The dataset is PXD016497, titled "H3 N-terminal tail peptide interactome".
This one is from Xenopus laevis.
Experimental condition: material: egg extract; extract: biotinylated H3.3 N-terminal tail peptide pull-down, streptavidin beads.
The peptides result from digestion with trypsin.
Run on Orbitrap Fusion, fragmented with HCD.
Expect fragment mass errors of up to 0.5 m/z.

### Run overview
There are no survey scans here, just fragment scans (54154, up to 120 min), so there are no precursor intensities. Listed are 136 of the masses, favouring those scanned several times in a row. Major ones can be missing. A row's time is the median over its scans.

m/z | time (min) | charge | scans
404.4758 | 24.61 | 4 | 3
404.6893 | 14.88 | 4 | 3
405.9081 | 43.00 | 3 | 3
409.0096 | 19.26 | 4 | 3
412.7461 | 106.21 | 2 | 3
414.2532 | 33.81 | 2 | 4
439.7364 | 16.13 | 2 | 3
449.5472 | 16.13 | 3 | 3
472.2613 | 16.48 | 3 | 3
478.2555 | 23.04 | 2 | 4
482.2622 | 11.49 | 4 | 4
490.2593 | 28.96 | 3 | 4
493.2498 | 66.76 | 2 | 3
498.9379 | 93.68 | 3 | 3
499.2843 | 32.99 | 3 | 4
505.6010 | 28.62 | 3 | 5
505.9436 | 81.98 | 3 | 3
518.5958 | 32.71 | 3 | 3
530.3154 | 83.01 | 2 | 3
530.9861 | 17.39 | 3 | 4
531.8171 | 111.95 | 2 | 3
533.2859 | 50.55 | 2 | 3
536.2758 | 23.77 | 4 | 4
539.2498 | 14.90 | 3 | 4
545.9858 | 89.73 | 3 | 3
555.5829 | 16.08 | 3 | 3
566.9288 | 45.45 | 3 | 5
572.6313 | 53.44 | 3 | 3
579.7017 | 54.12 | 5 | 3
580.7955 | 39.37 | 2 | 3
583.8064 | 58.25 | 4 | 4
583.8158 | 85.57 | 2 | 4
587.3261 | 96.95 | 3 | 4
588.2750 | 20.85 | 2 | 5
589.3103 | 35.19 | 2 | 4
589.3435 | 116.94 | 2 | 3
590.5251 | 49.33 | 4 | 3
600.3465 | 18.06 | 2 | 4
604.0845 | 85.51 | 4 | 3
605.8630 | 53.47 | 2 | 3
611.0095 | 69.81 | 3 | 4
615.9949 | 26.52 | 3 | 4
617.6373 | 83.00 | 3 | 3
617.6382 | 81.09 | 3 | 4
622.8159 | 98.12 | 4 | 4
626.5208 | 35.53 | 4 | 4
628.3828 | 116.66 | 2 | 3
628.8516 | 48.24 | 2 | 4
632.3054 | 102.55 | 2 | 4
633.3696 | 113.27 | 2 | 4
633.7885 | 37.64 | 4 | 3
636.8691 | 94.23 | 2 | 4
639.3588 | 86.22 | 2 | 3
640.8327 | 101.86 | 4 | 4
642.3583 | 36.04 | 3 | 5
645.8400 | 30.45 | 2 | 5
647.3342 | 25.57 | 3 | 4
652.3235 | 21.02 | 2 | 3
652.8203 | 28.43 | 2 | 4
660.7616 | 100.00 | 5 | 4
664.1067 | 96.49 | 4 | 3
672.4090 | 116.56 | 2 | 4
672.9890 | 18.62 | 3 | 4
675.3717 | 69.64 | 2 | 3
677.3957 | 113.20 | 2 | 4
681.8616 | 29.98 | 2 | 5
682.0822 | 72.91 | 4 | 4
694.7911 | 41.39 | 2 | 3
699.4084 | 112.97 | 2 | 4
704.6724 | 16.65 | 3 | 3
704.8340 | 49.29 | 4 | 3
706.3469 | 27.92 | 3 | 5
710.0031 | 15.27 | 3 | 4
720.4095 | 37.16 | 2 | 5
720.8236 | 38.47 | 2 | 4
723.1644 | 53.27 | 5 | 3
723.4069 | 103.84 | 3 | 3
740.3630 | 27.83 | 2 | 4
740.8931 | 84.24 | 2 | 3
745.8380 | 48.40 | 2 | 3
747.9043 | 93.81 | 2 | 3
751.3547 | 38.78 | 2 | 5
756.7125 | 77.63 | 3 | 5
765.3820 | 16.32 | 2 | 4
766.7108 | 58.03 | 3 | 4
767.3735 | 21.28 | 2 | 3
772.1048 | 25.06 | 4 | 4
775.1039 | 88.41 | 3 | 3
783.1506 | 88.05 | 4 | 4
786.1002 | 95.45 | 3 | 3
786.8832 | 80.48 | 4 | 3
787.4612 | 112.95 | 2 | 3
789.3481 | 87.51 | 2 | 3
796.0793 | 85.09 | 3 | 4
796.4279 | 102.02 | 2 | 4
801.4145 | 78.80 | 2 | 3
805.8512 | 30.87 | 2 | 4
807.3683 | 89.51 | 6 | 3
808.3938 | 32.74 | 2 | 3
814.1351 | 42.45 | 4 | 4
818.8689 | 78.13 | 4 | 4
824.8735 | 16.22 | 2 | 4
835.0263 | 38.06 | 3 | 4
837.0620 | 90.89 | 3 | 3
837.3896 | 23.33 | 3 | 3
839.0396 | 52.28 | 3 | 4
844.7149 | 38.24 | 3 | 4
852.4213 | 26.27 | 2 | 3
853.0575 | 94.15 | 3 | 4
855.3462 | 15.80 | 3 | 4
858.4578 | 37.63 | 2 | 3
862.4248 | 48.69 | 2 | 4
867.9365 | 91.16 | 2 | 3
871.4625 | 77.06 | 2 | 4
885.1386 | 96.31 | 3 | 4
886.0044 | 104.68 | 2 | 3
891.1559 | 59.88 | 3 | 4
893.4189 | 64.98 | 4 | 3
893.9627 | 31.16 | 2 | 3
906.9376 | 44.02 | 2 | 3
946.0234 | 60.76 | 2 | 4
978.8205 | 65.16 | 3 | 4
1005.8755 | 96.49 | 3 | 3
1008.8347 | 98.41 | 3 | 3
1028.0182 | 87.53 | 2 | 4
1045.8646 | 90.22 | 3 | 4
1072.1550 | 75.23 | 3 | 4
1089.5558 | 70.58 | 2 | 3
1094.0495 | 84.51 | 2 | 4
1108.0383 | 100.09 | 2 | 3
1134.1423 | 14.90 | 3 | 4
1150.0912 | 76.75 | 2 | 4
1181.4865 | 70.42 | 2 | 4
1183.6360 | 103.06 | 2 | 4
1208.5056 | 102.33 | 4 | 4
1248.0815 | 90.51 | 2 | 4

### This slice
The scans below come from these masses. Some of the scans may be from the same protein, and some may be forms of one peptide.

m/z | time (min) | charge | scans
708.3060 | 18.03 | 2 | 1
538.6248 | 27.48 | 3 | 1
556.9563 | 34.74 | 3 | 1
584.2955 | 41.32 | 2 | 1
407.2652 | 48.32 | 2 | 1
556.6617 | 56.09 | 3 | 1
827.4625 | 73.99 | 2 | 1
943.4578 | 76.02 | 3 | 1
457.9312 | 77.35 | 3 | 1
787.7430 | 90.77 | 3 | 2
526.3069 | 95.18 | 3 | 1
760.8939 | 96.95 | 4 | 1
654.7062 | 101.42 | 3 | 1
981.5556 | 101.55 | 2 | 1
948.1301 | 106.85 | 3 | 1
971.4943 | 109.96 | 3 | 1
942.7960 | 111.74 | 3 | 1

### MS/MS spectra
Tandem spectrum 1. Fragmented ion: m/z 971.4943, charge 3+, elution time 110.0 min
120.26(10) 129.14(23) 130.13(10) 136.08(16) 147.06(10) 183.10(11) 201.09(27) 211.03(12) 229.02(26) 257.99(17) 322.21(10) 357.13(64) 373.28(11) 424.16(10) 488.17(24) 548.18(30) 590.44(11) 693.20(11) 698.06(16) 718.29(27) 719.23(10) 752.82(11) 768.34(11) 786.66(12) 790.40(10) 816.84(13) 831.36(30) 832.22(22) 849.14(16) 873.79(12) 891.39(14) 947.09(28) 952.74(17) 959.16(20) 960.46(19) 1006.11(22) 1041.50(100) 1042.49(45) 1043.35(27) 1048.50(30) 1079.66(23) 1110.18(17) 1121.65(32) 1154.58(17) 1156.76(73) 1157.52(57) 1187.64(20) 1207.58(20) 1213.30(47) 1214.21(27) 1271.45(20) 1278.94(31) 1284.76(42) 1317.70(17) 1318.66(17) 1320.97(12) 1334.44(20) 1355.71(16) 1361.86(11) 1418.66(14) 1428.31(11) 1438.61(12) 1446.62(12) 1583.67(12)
Match: VEQMIANDNSLNHEYLPILGLPEFR (confidence 99%)
Source protein: Aspartate aminotransferase (got1.S, Q7ZTK9)
Fragment ions: immonium Y = 136.08, a2 = 201.09, b2-H2O = 211.03, b2 = 229.02, y2 = 322.21, b3 = 357.13, b4 = 488.17, y4 = 548.18, y6 = 718.29, y6 13C = 719.23, b7-H2O = 768.34, y7 = 831.36, y9 = 1041.50, y9 13C = 1042.49, y10 = 1154.58, y20++ = 1156.76, y21++ = 1213.30, y22++ = 1278.94, y11 = 1317.70, y11 13C = 1318.66, y12 = 1446.62, y13 = 1583.67

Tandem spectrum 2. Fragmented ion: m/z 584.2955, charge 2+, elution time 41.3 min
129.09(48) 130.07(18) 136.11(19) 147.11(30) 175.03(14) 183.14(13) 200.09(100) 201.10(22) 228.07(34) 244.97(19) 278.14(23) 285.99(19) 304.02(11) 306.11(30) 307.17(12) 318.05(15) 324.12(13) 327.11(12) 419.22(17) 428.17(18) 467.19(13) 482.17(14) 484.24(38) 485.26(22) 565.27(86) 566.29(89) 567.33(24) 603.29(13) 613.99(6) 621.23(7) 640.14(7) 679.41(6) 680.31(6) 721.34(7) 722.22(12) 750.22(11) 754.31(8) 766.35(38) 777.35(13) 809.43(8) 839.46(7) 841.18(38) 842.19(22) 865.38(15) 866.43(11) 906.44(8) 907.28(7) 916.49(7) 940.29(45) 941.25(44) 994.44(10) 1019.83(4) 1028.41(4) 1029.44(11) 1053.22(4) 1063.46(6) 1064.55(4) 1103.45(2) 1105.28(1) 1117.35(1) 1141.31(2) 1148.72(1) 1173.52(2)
Match: NIVSNSAGFMK (confidence 99%)
Source protein: Long-chain-fatty-acid--CoA ligase (XELAEV_18009125mg, A0A974DRT2)
Fragment ions: y1-H2O = 129.09, y1 = 147.11, a2 = 200.09, b2 = 228.07, y2 = 278.14, b3 = 327.11, y4 = 482.17, y6 = 640.14, y7 = 754.31, y8 = 841.18, y8 13C = 842.19, y9 = 940.29

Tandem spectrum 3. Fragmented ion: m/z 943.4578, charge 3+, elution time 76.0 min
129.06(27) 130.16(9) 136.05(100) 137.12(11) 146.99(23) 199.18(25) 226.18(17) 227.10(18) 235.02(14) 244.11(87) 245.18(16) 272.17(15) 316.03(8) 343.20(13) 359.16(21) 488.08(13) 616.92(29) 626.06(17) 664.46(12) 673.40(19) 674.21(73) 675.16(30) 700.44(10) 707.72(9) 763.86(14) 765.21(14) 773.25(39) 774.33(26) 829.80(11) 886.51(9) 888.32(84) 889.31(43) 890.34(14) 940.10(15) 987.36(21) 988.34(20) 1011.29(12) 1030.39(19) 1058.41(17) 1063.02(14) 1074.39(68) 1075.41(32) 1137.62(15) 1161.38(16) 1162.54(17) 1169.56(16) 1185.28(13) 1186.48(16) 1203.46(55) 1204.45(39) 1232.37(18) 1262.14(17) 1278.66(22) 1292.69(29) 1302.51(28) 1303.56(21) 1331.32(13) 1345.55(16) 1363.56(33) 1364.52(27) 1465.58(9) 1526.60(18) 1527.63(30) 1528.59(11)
Match: ILSVSQHPDADSLYVESVDVGEESPR (confidence 99%)
Source protein: Tyrosine--tRNA ligase (yars1.L, A0A1L8HFS5)
Fragment ions: immonium Y = 136.05, a2 = 199.18, b2 = 227.10, y2 = 272.17, y3 = 359.16, y4 = 488.08, b13-H2O++ = 673.40, y6 = 674.21, y6 13C = 675.16, b14++ = 763.86, b7 = 765.21, y7 = 773.25, y8 = 888.32, y8 13C = 889.31, y9 = 987.36, b10-H2O = 1030.39, y10 = 1074.39, y10 13C = 1075.41, y11-NH3 = 1186.48, y11 = 1203.46, y11 13C = 1204.45, y24-H2O++ = 1292.69, y12 = 1302.51, y12 13C = 1303.56, b13-H2O = 1345.55, b13 = 1363.56, b13 13C = 1364.52, y13 = 1465.58, b14 = 1526.60

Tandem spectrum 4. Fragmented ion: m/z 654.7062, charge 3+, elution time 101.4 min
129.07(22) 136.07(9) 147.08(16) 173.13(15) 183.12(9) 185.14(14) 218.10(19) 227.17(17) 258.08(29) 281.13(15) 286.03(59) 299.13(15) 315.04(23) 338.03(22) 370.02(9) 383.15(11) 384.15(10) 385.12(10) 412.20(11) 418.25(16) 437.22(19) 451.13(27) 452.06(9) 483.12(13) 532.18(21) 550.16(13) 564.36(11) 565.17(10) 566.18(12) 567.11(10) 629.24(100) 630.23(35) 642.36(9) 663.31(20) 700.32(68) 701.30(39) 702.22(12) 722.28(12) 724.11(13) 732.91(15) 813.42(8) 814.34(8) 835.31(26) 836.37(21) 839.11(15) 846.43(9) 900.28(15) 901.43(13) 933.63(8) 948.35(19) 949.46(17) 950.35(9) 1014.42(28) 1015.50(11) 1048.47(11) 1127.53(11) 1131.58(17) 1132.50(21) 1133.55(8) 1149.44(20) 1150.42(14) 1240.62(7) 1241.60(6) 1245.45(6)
Match: DGIVLSHLINSLAPNSIAK (confidence 99%)
Source protein: Transgelin (tagln2.L, A0A1L8FCQ5)
Fragment ions: y1 = 147.08, y2 = 218.10, a3 = 258.08, b3 = 286.03, y6++ = 315.04, y4 or b8++ = 418.25, y9++ = 451.13, y5 = 532.18, y11++ = 564.36, b11-H2O++ = 566.18, y6 = 629.24, y6 13C = 630.23, y7 = 700.32, y7 13C = 701.30, b7 = 722.28, y14++ = 732.91, y8 = 813.42, b8 = 835.31, y16++ = 839.11, b9 = 948.35, y10 = 1014.42, y10 13C = 1015.50, y11 = 1127.53, b11 = 1149.44, b11 13C = 1150.42, y12 = 1240.62, y12 13C = 1241.60, b12-NH3 = 1245.45

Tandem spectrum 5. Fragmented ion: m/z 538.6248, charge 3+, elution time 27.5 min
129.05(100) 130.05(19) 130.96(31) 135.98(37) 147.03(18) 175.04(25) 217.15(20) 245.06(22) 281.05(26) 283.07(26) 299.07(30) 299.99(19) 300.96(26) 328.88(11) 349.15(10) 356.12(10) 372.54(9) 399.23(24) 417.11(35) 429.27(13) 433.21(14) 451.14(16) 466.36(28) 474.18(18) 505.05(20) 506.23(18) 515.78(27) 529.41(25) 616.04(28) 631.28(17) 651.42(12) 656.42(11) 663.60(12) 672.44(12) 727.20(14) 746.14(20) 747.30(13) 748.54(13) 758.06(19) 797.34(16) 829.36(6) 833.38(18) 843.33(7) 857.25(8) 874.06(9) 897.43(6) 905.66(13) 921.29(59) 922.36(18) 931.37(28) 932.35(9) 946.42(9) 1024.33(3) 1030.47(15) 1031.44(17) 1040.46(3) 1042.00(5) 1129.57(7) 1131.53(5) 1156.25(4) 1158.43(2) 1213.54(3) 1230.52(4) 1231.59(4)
Match: VGNLTVVGKDGDNVAR (confidence 99%)
Source protein: Aspartate aminotransferase (got1.S, Q7ZTK9)
Fragment ions: a2 = 129.05, b3++ = 135.98, y1 = 175.04, a4 = 356.12, y9++ = 466.36, y10++ = 515.78, y12++ = 616.04, y6 = 631.28, y13++ = 672.44, y7 = 746.14, y15++ = 758.06, y9 = 931.37, y9 13C = 932.35, y10 = 1030.47, b11 = 1040.46, y11 = 1129.57, y12-NH3 = 1213.54, y12 = 1230.52, y12 13C = 1231.59

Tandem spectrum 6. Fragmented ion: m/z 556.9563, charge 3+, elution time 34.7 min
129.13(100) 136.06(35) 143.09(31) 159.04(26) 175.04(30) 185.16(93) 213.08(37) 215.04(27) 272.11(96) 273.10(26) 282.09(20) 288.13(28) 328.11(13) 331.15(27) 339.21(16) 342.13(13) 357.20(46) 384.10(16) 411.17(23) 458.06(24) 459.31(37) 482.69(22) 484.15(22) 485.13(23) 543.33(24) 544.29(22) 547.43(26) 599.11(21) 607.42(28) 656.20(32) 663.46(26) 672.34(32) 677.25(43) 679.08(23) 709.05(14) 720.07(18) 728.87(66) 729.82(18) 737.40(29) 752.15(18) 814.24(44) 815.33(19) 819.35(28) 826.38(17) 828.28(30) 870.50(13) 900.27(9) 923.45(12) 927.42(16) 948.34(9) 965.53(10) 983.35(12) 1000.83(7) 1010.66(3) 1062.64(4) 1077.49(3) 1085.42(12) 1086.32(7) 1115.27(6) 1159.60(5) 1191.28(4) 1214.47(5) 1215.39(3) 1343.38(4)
Match: IVLEEGTLHATEGSGR (confidence 99%)
Source protein: Dihydropyrimidinase-related protein 2 (dpysl2.L, A0A1L8H238)
Fragment ions: y1 = 175.04, a2 = 185.16, b2 = 213.08, y2-NH3 = 215.04, y8+++ = 272.11, y7++ = 339.21, y11++ = 543.33, y13-H2O++ = 663.46, y13++ = 672.34, y7 = 677.25, y14++ = 728.87, y8 = 814.24, y8 13C = 815.33, y9 = 927.42, y11 = 1085.42, y11 13C = 1086.32, y12 = 1214.47, y12 13C = 1215.39, y13 = 1343.38

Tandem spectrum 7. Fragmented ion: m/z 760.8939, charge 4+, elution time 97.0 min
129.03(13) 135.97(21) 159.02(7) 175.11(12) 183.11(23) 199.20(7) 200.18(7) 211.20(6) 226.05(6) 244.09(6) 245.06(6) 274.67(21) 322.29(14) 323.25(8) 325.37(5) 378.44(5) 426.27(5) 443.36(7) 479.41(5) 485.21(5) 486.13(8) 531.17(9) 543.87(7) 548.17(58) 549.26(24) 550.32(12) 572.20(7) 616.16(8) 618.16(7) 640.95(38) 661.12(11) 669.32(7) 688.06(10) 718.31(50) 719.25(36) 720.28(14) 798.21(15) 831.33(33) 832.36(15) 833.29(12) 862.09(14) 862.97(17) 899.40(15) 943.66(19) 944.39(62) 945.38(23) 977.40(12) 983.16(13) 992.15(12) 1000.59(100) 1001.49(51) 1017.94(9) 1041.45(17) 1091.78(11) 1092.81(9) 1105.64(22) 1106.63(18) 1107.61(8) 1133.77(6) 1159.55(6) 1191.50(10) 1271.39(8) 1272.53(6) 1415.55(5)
Relative to scan 1, this peptide measures about 128.09 Da heavier. Shared peaks include that scan's y4, y6, y7 and y9. Shifted by that mass: scan 1's b3 to 485.21 (b4 here), b4 to 616.16 (b5 here).
Match: KVEQMIANDNSLNHEYLPILGLPEFR (confidence 99%)
Source protein: Aspartate aminotransferase (got1.S, Q7ZTK9)
Fragment ions: immonium Y = 135.97, y1 = 175.11, y3++ = 226.05, y4++ = 274.67, b4 = 485.21, y4-NH3 = 531.17, y4 = 548.17, y4 13C = 549.26, b10++ = 572.20, b5 = 616.16, y5 = 661.12, y6 = 718.31, b14++ = 798.21, y7 = 831.33, y7 13C = 832.36, b16++ = 943.66, y8 = 944.39, y8 13C = 945.38, b17++ = 1000.59, y9 = 1041.45, b19++ = 1105.64

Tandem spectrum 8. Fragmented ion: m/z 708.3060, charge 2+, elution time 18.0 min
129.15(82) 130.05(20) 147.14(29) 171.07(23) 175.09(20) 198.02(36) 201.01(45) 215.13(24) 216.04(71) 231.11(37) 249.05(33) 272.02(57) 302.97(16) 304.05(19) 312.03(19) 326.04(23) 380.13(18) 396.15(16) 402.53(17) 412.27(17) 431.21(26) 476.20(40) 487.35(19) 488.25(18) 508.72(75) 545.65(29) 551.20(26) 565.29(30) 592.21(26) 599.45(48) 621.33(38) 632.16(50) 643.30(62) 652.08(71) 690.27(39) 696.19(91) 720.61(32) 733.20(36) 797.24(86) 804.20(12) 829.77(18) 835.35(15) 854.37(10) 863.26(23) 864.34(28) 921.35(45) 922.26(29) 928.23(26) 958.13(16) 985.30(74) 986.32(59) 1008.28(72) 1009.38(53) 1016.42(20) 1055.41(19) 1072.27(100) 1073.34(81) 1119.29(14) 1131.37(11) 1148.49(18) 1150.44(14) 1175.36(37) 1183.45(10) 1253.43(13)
Match: GASQSGMTGYGM(+15.99)PR (confidence 99%)
Source protein: Transgelin (tagln2.L, A0A1L8FCQ5)
Fragment ions: y1 = 175.09, b3-H2O = 198.02, b3 = 216.04, y2 = 272.02, b4-H2O = 326.04, b5 = 431.21, y4 = 476.20, y6 = 696.19, y7 = 797.24, y8 = 928.23, y9 = 985.30, y9 13C = 986.32, y10-NH3 = 1055.41, y10 = 1072.27, y10 13C = 1073.34, y11-NH3 = 1183.45

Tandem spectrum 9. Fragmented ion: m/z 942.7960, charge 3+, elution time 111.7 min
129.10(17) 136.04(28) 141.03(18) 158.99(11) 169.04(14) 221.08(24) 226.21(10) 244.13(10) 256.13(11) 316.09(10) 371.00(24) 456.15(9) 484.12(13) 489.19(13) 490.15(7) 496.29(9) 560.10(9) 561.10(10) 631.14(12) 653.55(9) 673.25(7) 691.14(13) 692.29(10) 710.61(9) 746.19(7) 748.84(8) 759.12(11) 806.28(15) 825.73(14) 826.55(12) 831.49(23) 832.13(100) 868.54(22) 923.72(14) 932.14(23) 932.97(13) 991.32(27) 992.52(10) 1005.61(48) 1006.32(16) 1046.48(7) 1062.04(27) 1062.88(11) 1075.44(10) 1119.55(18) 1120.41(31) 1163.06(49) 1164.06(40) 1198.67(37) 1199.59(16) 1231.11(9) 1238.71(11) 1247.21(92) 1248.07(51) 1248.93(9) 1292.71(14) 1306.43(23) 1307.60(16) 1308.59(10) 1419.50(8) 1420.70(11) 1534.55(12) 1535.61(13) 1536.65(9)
Match: YGIPASDLFQTVDLWEGKDMASVQR (confidence 99%)
Source protein: Transgelin (tagln2.L, A0A1L8FCQ5)
Fragment ions: immonium Y = 136.04, immonium W = 158.99, b2 = 221.08, b3-H2O = 316.09, b5-H2O = 484.12, y4 = 489.19, y9++ = 496.29, y5 = 560.10, a6 or y10++ = 561.10, y6-H2O = 673.25, y6 = 691.14, y12++ = 710.61, y7 = 806.28, y22+++ = 832.13, y16++ = 932.14, y9 = 991.32, y17++ = 1005.61, y18++ = 1062.04, b10-NH3 = 1075.44, y19++ = 1119.55, y10 = 1120.41, y20++ = 1163.06, y21++ = 1198.67, y22++ = 1247.21, b12 = 1292.71, y11 = 1306.43, y11 13C = 1307.60, y12 = 1419.50, y13 = 1534.55, y13 13C = 1535.61

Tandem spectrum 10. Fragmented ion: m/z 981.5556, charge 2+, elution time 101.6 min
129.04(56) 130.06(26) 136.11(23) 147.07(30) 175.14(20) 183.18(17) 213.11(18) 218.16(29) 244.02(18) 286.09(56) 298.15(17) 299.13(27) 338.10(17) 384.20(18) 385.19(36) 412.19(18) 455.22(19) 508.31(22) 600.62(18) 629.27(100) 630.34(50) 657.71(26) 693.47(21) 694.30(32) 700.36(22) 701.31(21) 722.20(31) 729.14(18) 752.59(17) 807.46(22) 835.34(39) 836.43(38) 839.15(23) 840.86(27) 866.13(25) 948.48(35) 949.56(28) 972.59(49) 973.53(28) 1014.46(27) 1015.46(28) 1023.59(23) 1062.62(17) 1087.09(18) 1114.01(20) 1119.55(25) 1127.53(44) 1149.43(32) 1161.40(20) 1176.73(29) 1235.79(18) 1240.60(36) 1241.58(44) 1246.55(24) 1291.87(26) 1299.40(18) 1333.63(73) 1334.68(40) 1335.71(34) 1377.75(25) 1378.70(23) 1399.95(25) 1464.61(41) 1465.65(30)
Same neutral mass as scan 4, in a different charge state and at about the same time. Recurring here: that scan's y1, y2, y6, y7, y10, y11, y12 and y16++.
Match: DGIVLSHLINSLAPNSIAK (confidence 99%)
Source protein: Transgelin (tagln2.L, A0A1L8FCQ5)
Fragment ions: y1-H2O = 129.04, y1 = 147.07, y2 = 218.16, b3 = 286.09, b4 = 385.19, y6 = 629.27, y6 13C = 630.34, a7 = 694.30, y7 = 700.36, b7 = 722.20, a8 = 807.46, b8 = 835.34, y16++ = 839.15, b9 = 948.48, parent-H2O++ = 972.59, y10 = 1014.46, b10 = 1062.62, y11 = 1127.53, b11 = 1149.43, y12 = 1240.60, b13 = 1333.63, b13 13C = 1334.68, y13 = 1377.75, y13 13C = 1378.70, y14 = 1464.61, y14 13C = 1465.65

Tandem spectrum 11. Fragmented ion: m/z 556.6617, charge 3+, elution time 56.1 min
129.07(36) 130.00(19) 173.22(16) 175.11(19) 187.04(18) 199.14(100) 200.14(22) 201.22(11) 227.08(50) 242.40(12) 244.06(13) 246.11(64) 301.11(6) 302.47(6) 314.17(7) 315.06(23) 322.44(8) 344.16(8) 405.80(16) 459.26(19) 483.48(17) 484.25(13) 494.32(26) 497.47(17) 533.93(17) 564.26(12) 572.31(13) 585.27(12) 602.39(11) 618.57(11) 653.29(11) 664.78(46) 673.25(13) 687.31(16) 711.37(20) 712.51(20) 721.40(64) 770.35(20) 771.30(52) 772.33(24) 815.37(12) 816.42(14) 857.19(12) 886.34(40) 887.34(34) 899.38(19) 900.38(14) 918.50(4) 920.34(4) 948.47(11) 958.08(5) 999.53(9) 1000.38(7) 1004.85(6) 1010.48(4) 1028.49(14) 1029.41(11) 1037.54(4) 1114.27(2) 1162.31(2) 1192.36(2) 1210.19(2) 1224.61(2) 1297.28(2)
Match: LLLSNVEKGETPVLR (confidence 99%)
Source protein: a variant or close relative of Long-chain-fatty-acid--CoA ligase (XELAEV_18009125mg, A0A974DRT2)
Fragment ions: y1 = 175.11, a2 = 199.14, b2 = 227.08, y10++ = 564.26, y5 = 585.27, y12++ = 664.78, y13++ = 721.40, y7 = 771.30, y7 13C = 772.33, y8 = 899.38, y9-H2O = 1010.48, y9 = 1028.49, y9 13C = 1029.41, y11-NH3 = 1224.61

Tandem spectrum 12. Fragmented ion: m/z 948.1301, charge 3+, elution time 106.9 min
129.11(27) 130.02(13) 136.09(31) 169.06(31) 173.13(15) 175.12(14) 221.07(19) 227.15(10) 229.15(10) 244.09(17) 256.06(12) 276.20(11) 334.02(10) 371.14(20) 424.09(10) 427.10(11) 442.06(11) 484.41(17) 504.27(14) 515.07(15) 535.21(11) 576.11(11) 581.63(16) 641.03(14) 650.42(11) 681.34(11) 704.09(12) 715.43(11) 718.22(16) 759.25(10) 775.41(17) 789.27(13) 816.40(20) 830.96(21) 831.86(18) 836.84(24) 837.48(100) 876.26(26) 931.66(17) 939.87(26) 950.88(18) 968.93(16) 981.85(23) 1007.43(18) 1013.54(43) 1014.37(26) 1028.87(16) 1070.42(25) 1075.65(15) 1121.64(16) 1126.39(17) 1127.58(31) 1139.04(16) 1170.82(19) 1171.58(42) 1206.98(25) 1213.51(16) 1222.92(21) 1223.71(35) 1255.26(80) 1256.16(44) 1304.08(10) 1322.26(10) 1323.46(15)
Relative to scan 9, the neutral mass is about 16.00 Da heavier. Recurring here: that scan's b2. Shifted by that mass, divided by the ion's charge: scan 9's y9 to 1007.43, y9++ to 504.27, y12++ to 718.22, y16++ to 939.87, y17++ to 1013.54.
Match: YGIPASDLFQTVDLWEGKDM(+15.99)ASVQR (confidence 99%)
Source protein: Transgelin (tagln2.L, A0A1L8FCQ5)
Fragment ions: immonium Y = 136.09, y1 = 175.12, b2 = 221.07, b3 = 334.02, y9++ = 504.27, y12++ = 718.22, y22+++ = 837.48, y15++ = 876.26, y16++ = 939.87, y9 = 1007.43, y17++ = 1013.54, y18++ = 1070.42, y19++ = 1127.58, y21++ = 1206.98, y22++ = 1255.26

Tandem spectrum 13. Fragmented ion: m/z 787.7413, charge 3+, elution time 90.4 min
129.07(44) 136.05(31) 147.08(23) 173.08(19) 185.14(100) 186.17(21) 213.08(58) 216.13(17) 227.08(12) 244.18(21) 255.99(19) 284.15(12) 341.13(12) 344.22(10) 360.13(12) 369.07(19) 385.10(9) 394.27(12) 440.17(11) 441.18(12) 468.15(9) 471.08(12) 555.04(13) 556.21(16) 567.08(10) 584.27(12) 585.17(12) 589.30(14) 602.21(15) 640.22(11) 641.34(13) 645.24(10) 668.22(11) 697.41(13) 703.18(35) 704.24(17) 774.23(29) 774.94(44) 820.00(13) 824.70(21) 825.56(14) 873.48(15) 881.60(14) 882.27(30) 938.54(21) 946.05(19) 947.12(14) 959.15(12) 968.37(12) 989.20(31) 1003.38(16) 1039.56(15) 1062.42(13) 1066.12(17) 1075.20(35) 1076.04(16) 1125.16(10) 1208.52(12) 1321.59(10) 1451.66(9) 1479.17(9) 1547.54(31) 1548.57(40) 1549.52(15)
Match: IVATTLNTPELFDEWRDNVK (confidence 99%)
Source protein: Aspartate aminotransferase (got1.S, Q7ZTK9)
Fragment ions: y1-H2O = 129.07, y1 = 147.08, a2 = 185.14, b2 = 213.08, a3 = 255.99, b3 = 284.15, y3 = 360.13, b4 = 385.10, y10+++ = 441.18, b5-H2O = 468.15, y12++ = 774.23, y13++ = 824.70, y14++ = 882.27, y15++ = 938.54, y16++ = 989.20, y17++ = 1039.56, y18-H2O++ = 1066.12, y18++ = 1075.20, y9 = 1208.52, y10 = 1321.59, y12 = 1547.54

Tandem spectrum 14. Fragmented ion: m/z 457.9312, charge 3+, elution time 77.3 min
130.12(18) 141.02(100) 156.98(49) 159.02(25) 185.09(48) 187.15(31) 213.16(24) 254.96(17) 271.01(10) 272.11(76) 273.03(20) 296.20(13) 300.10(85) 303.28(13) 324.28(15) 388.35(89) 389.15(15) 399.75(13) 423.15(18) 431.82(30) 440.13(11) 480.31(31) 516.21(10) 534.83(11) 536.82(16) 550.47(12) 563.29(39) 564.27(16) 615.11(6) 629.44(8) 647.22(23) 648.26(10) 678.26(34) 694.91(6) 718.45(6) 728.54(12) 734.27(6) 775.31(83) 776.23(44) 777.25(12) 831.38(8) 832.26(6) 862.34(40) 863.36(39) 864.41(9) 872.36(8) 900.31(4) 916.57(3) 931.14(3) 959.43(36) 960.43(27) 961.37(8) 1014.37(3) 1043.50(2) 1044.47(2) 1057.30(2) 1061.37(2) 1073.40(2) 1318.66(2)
Match: LWIPSPDFIRK (confidence 99%)
Source protein: Large ribosomal subunit protein uL13m (mrpl13.S, Q5M780)
Fragment ions: immonium W = 159.02, a2 = 272.11, b2 = 300.10, y2 = 303.28, y6++ = 388.35, y7-NH3++ or y7-H2O++ = 423.15, y7++ = 431.82, y8++ = 480.31, y9++ = 536.82, y4 = 563.29, y4 13C = 564.27, y5 = 678.26, y6 = 775.31, y6 13C = 776.23, y7 = 862.34, y8 = 959.43, y8 13C = 960.43

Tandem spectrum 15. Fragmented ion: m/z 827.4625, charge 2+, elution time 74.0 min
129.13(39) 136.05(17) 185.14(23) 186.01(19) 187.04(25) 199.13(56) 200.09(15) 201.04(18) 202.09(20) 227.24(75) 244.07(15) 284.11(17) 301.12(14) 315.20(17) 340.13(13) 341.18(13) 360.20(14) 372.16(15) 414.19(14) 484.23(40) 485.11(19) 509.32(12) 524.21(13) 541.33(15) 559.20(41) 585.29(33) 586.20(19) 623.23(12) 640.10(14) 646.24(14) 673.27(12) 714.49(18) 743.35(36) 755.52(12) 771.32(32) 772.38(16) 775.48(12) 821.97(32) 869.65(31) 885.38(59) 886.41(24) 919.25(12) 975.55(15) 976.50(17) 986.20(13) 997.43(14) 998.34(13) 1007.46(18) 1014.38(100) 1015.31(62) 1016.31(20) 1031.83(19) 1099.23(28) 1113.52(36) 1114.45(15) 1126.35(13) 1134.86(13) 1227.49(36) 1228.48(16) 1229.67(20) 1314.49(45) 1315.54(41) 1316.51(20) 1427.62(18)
Match: LLLSNVENGETPVLR (confidence 99%)
Source protein: Long-chain-fatty-acid--CoA ligase (XELAEV_18009125mg, A0A974DRT2)
Fragment ions: a2 = 199.13, b2 = 227.24, b3 = 340.13, y4 = 484.23, b5-NH3 = 524.21, b5 = 541.33, y5 = 585.29, b6-NH3 = 623.23, y13++ or y6 = 714.49, y7 = 771.32, y7 13C = 772.38, y8 = 885.38, y8 13C = 886.41, y9-NH3 = 997.43, y9 = 1014.38, y9 13C = 1015.31, y10 = 1113.52, y10 13C = 1114.45, y11 = 1227.49, y11 13C = 1228.48, y12 = 1314.49, y12 13C = 1315.54, y13 = 1427.62

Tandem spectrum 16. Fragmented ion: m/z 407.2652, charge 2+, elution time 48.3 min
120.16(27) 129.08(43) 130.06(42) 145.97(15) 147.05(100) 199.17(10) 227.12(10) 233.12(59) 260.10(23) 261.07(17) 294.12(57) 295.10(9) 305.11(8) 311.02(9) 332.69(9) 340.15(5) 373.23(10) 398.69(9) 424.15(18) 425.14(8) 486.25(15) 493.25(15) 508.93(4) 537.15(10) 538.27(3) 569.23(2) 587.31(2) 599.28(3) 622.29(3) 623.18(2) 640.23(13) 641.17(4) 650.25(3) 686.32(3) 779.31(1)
Match: none found

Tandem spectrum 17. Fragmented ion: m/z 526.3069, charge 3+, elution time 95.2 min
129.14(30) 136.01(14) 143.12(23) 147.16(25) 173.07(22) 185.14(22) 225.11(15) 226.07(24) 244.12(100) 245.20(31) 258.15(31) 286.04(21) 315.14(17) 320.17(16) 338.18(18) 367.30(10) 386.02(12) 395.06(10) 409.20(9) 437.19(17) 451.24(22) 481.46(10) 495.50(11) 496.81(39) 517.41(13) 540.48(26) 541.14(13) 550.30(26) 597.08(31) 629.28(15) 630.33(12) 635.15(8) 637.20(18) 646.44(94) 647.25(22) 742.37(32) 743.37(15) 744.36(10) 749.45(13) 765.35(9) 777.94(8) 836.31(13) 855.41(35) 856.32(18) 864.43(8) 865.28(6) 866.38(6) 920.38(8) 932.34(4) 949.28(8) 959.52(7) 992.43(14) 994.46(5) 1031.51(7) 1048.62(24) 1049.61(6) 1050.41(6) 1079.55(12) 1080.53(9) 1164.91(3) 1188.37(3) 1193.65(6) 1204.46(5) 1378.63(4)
Match: DGIVLSHLINSLAPK (confidence 99%)
Source protein: a variant or close relative of Transgelin (tagln2.L, A0A1L8FCQ5)
Fragment ions: y1-H2O = 129.14, y1 = 147.16, b2 = 173.07, y2-H2O = 226.07, y2 = 244.12, a3 or y5++ = 258.15, b3 = 286.04, y3 = 315.14, b8-H2O++ = 409.20, y9++ = 496.81, y10++ = 540.48, y11++ = 597.08, y6 = 629.28, y12++ = 646.44, y7 = 742.37, y7 13C = 743.37, y8 = 855.41, y8 13C = 856.32, y9 = 992.43, y10 = 1079.55, y10 13C = 1080.53

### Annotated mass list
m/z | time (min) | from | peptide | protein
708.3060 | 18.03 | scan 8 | GASQSGMTGYGM(+15.99)PR | tagln2.L
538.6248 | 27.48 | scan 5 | VGNLTVVGKDGDNVAR | got1.S
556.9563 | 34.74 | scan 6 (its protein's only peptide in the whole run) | IVLEEGTLHATEGSGR | dpysl2.L (rests on one peptide)
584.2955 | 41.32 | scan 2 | NIVSNSAGFMK | Long-chain-fatty-acid--CoA ligase (A0A974DRT2)
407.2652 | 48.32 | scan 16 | unassigned | -
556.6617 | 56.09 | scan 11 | LLLSNVEKGETPVLR | a variant or close relative of Long-chain-fatty-acid--CoA ligase (A0A974DRT2)
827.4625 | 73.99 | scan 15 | LLLSNVENGETPVLR | Long-chain-fatty-acid--CoA ligase (A0A974DRT2)
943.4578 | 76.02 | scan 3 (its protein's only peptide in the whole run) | ILSVSQHPDADSLYVESVDVGEESPR | yars1.L (rests on one peptide)
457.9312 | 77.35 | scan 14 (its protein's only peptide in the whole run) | LWIPSPDFIRK | mrpl13.S (rests on one peptide)
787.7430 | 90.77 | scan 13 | IVATTLNTPELFDEWRDNVK | got1.S
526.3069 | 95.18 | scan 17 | DGIVLSHLINSLAPK | a variant or close relative of tagln2.L
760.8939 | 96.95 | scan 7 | KVEQMIANDNSLNHEYLPILGLPEFR | got1.S
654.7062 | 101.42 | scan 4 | DGIVLSHLINSLAPNSIAK | tagln2.L
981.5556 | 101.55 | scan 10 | DGIVLSHLINSLAPNSIAK | tagln2.L
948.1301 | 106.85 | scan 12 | YGIPASDLFQTVDLWEGKDM(+15.99)ASVQR | tagln2.L
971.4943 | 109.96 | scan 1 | VEQMIANDNSLNHEYLPILGLPEFR | got1.S
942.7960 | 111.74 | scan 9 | YGIPASDLFQTVDLWEGKDMASVQR | tagln2.L

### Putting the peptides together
- Scans 1, 5, 7 and 13: 4 peptides of Aspartate aminotransferase (got1.S, Q7ZTK9). These scans cover residues 54-79, 266-281 and 304-323 of its 411 residues.
- Scans 2, 11 and 15: 3 peptides of Long-chain-fatty-acid--CoA ligase (XELAEV_18009125mg, A0A974DRT2) or of its close relatives.
- Scans 4, 8, 9, 10, 12 and 17: 4 peptides of Transgelin (tagln2.L, A0A1L8FCQ5) or of its close relatives.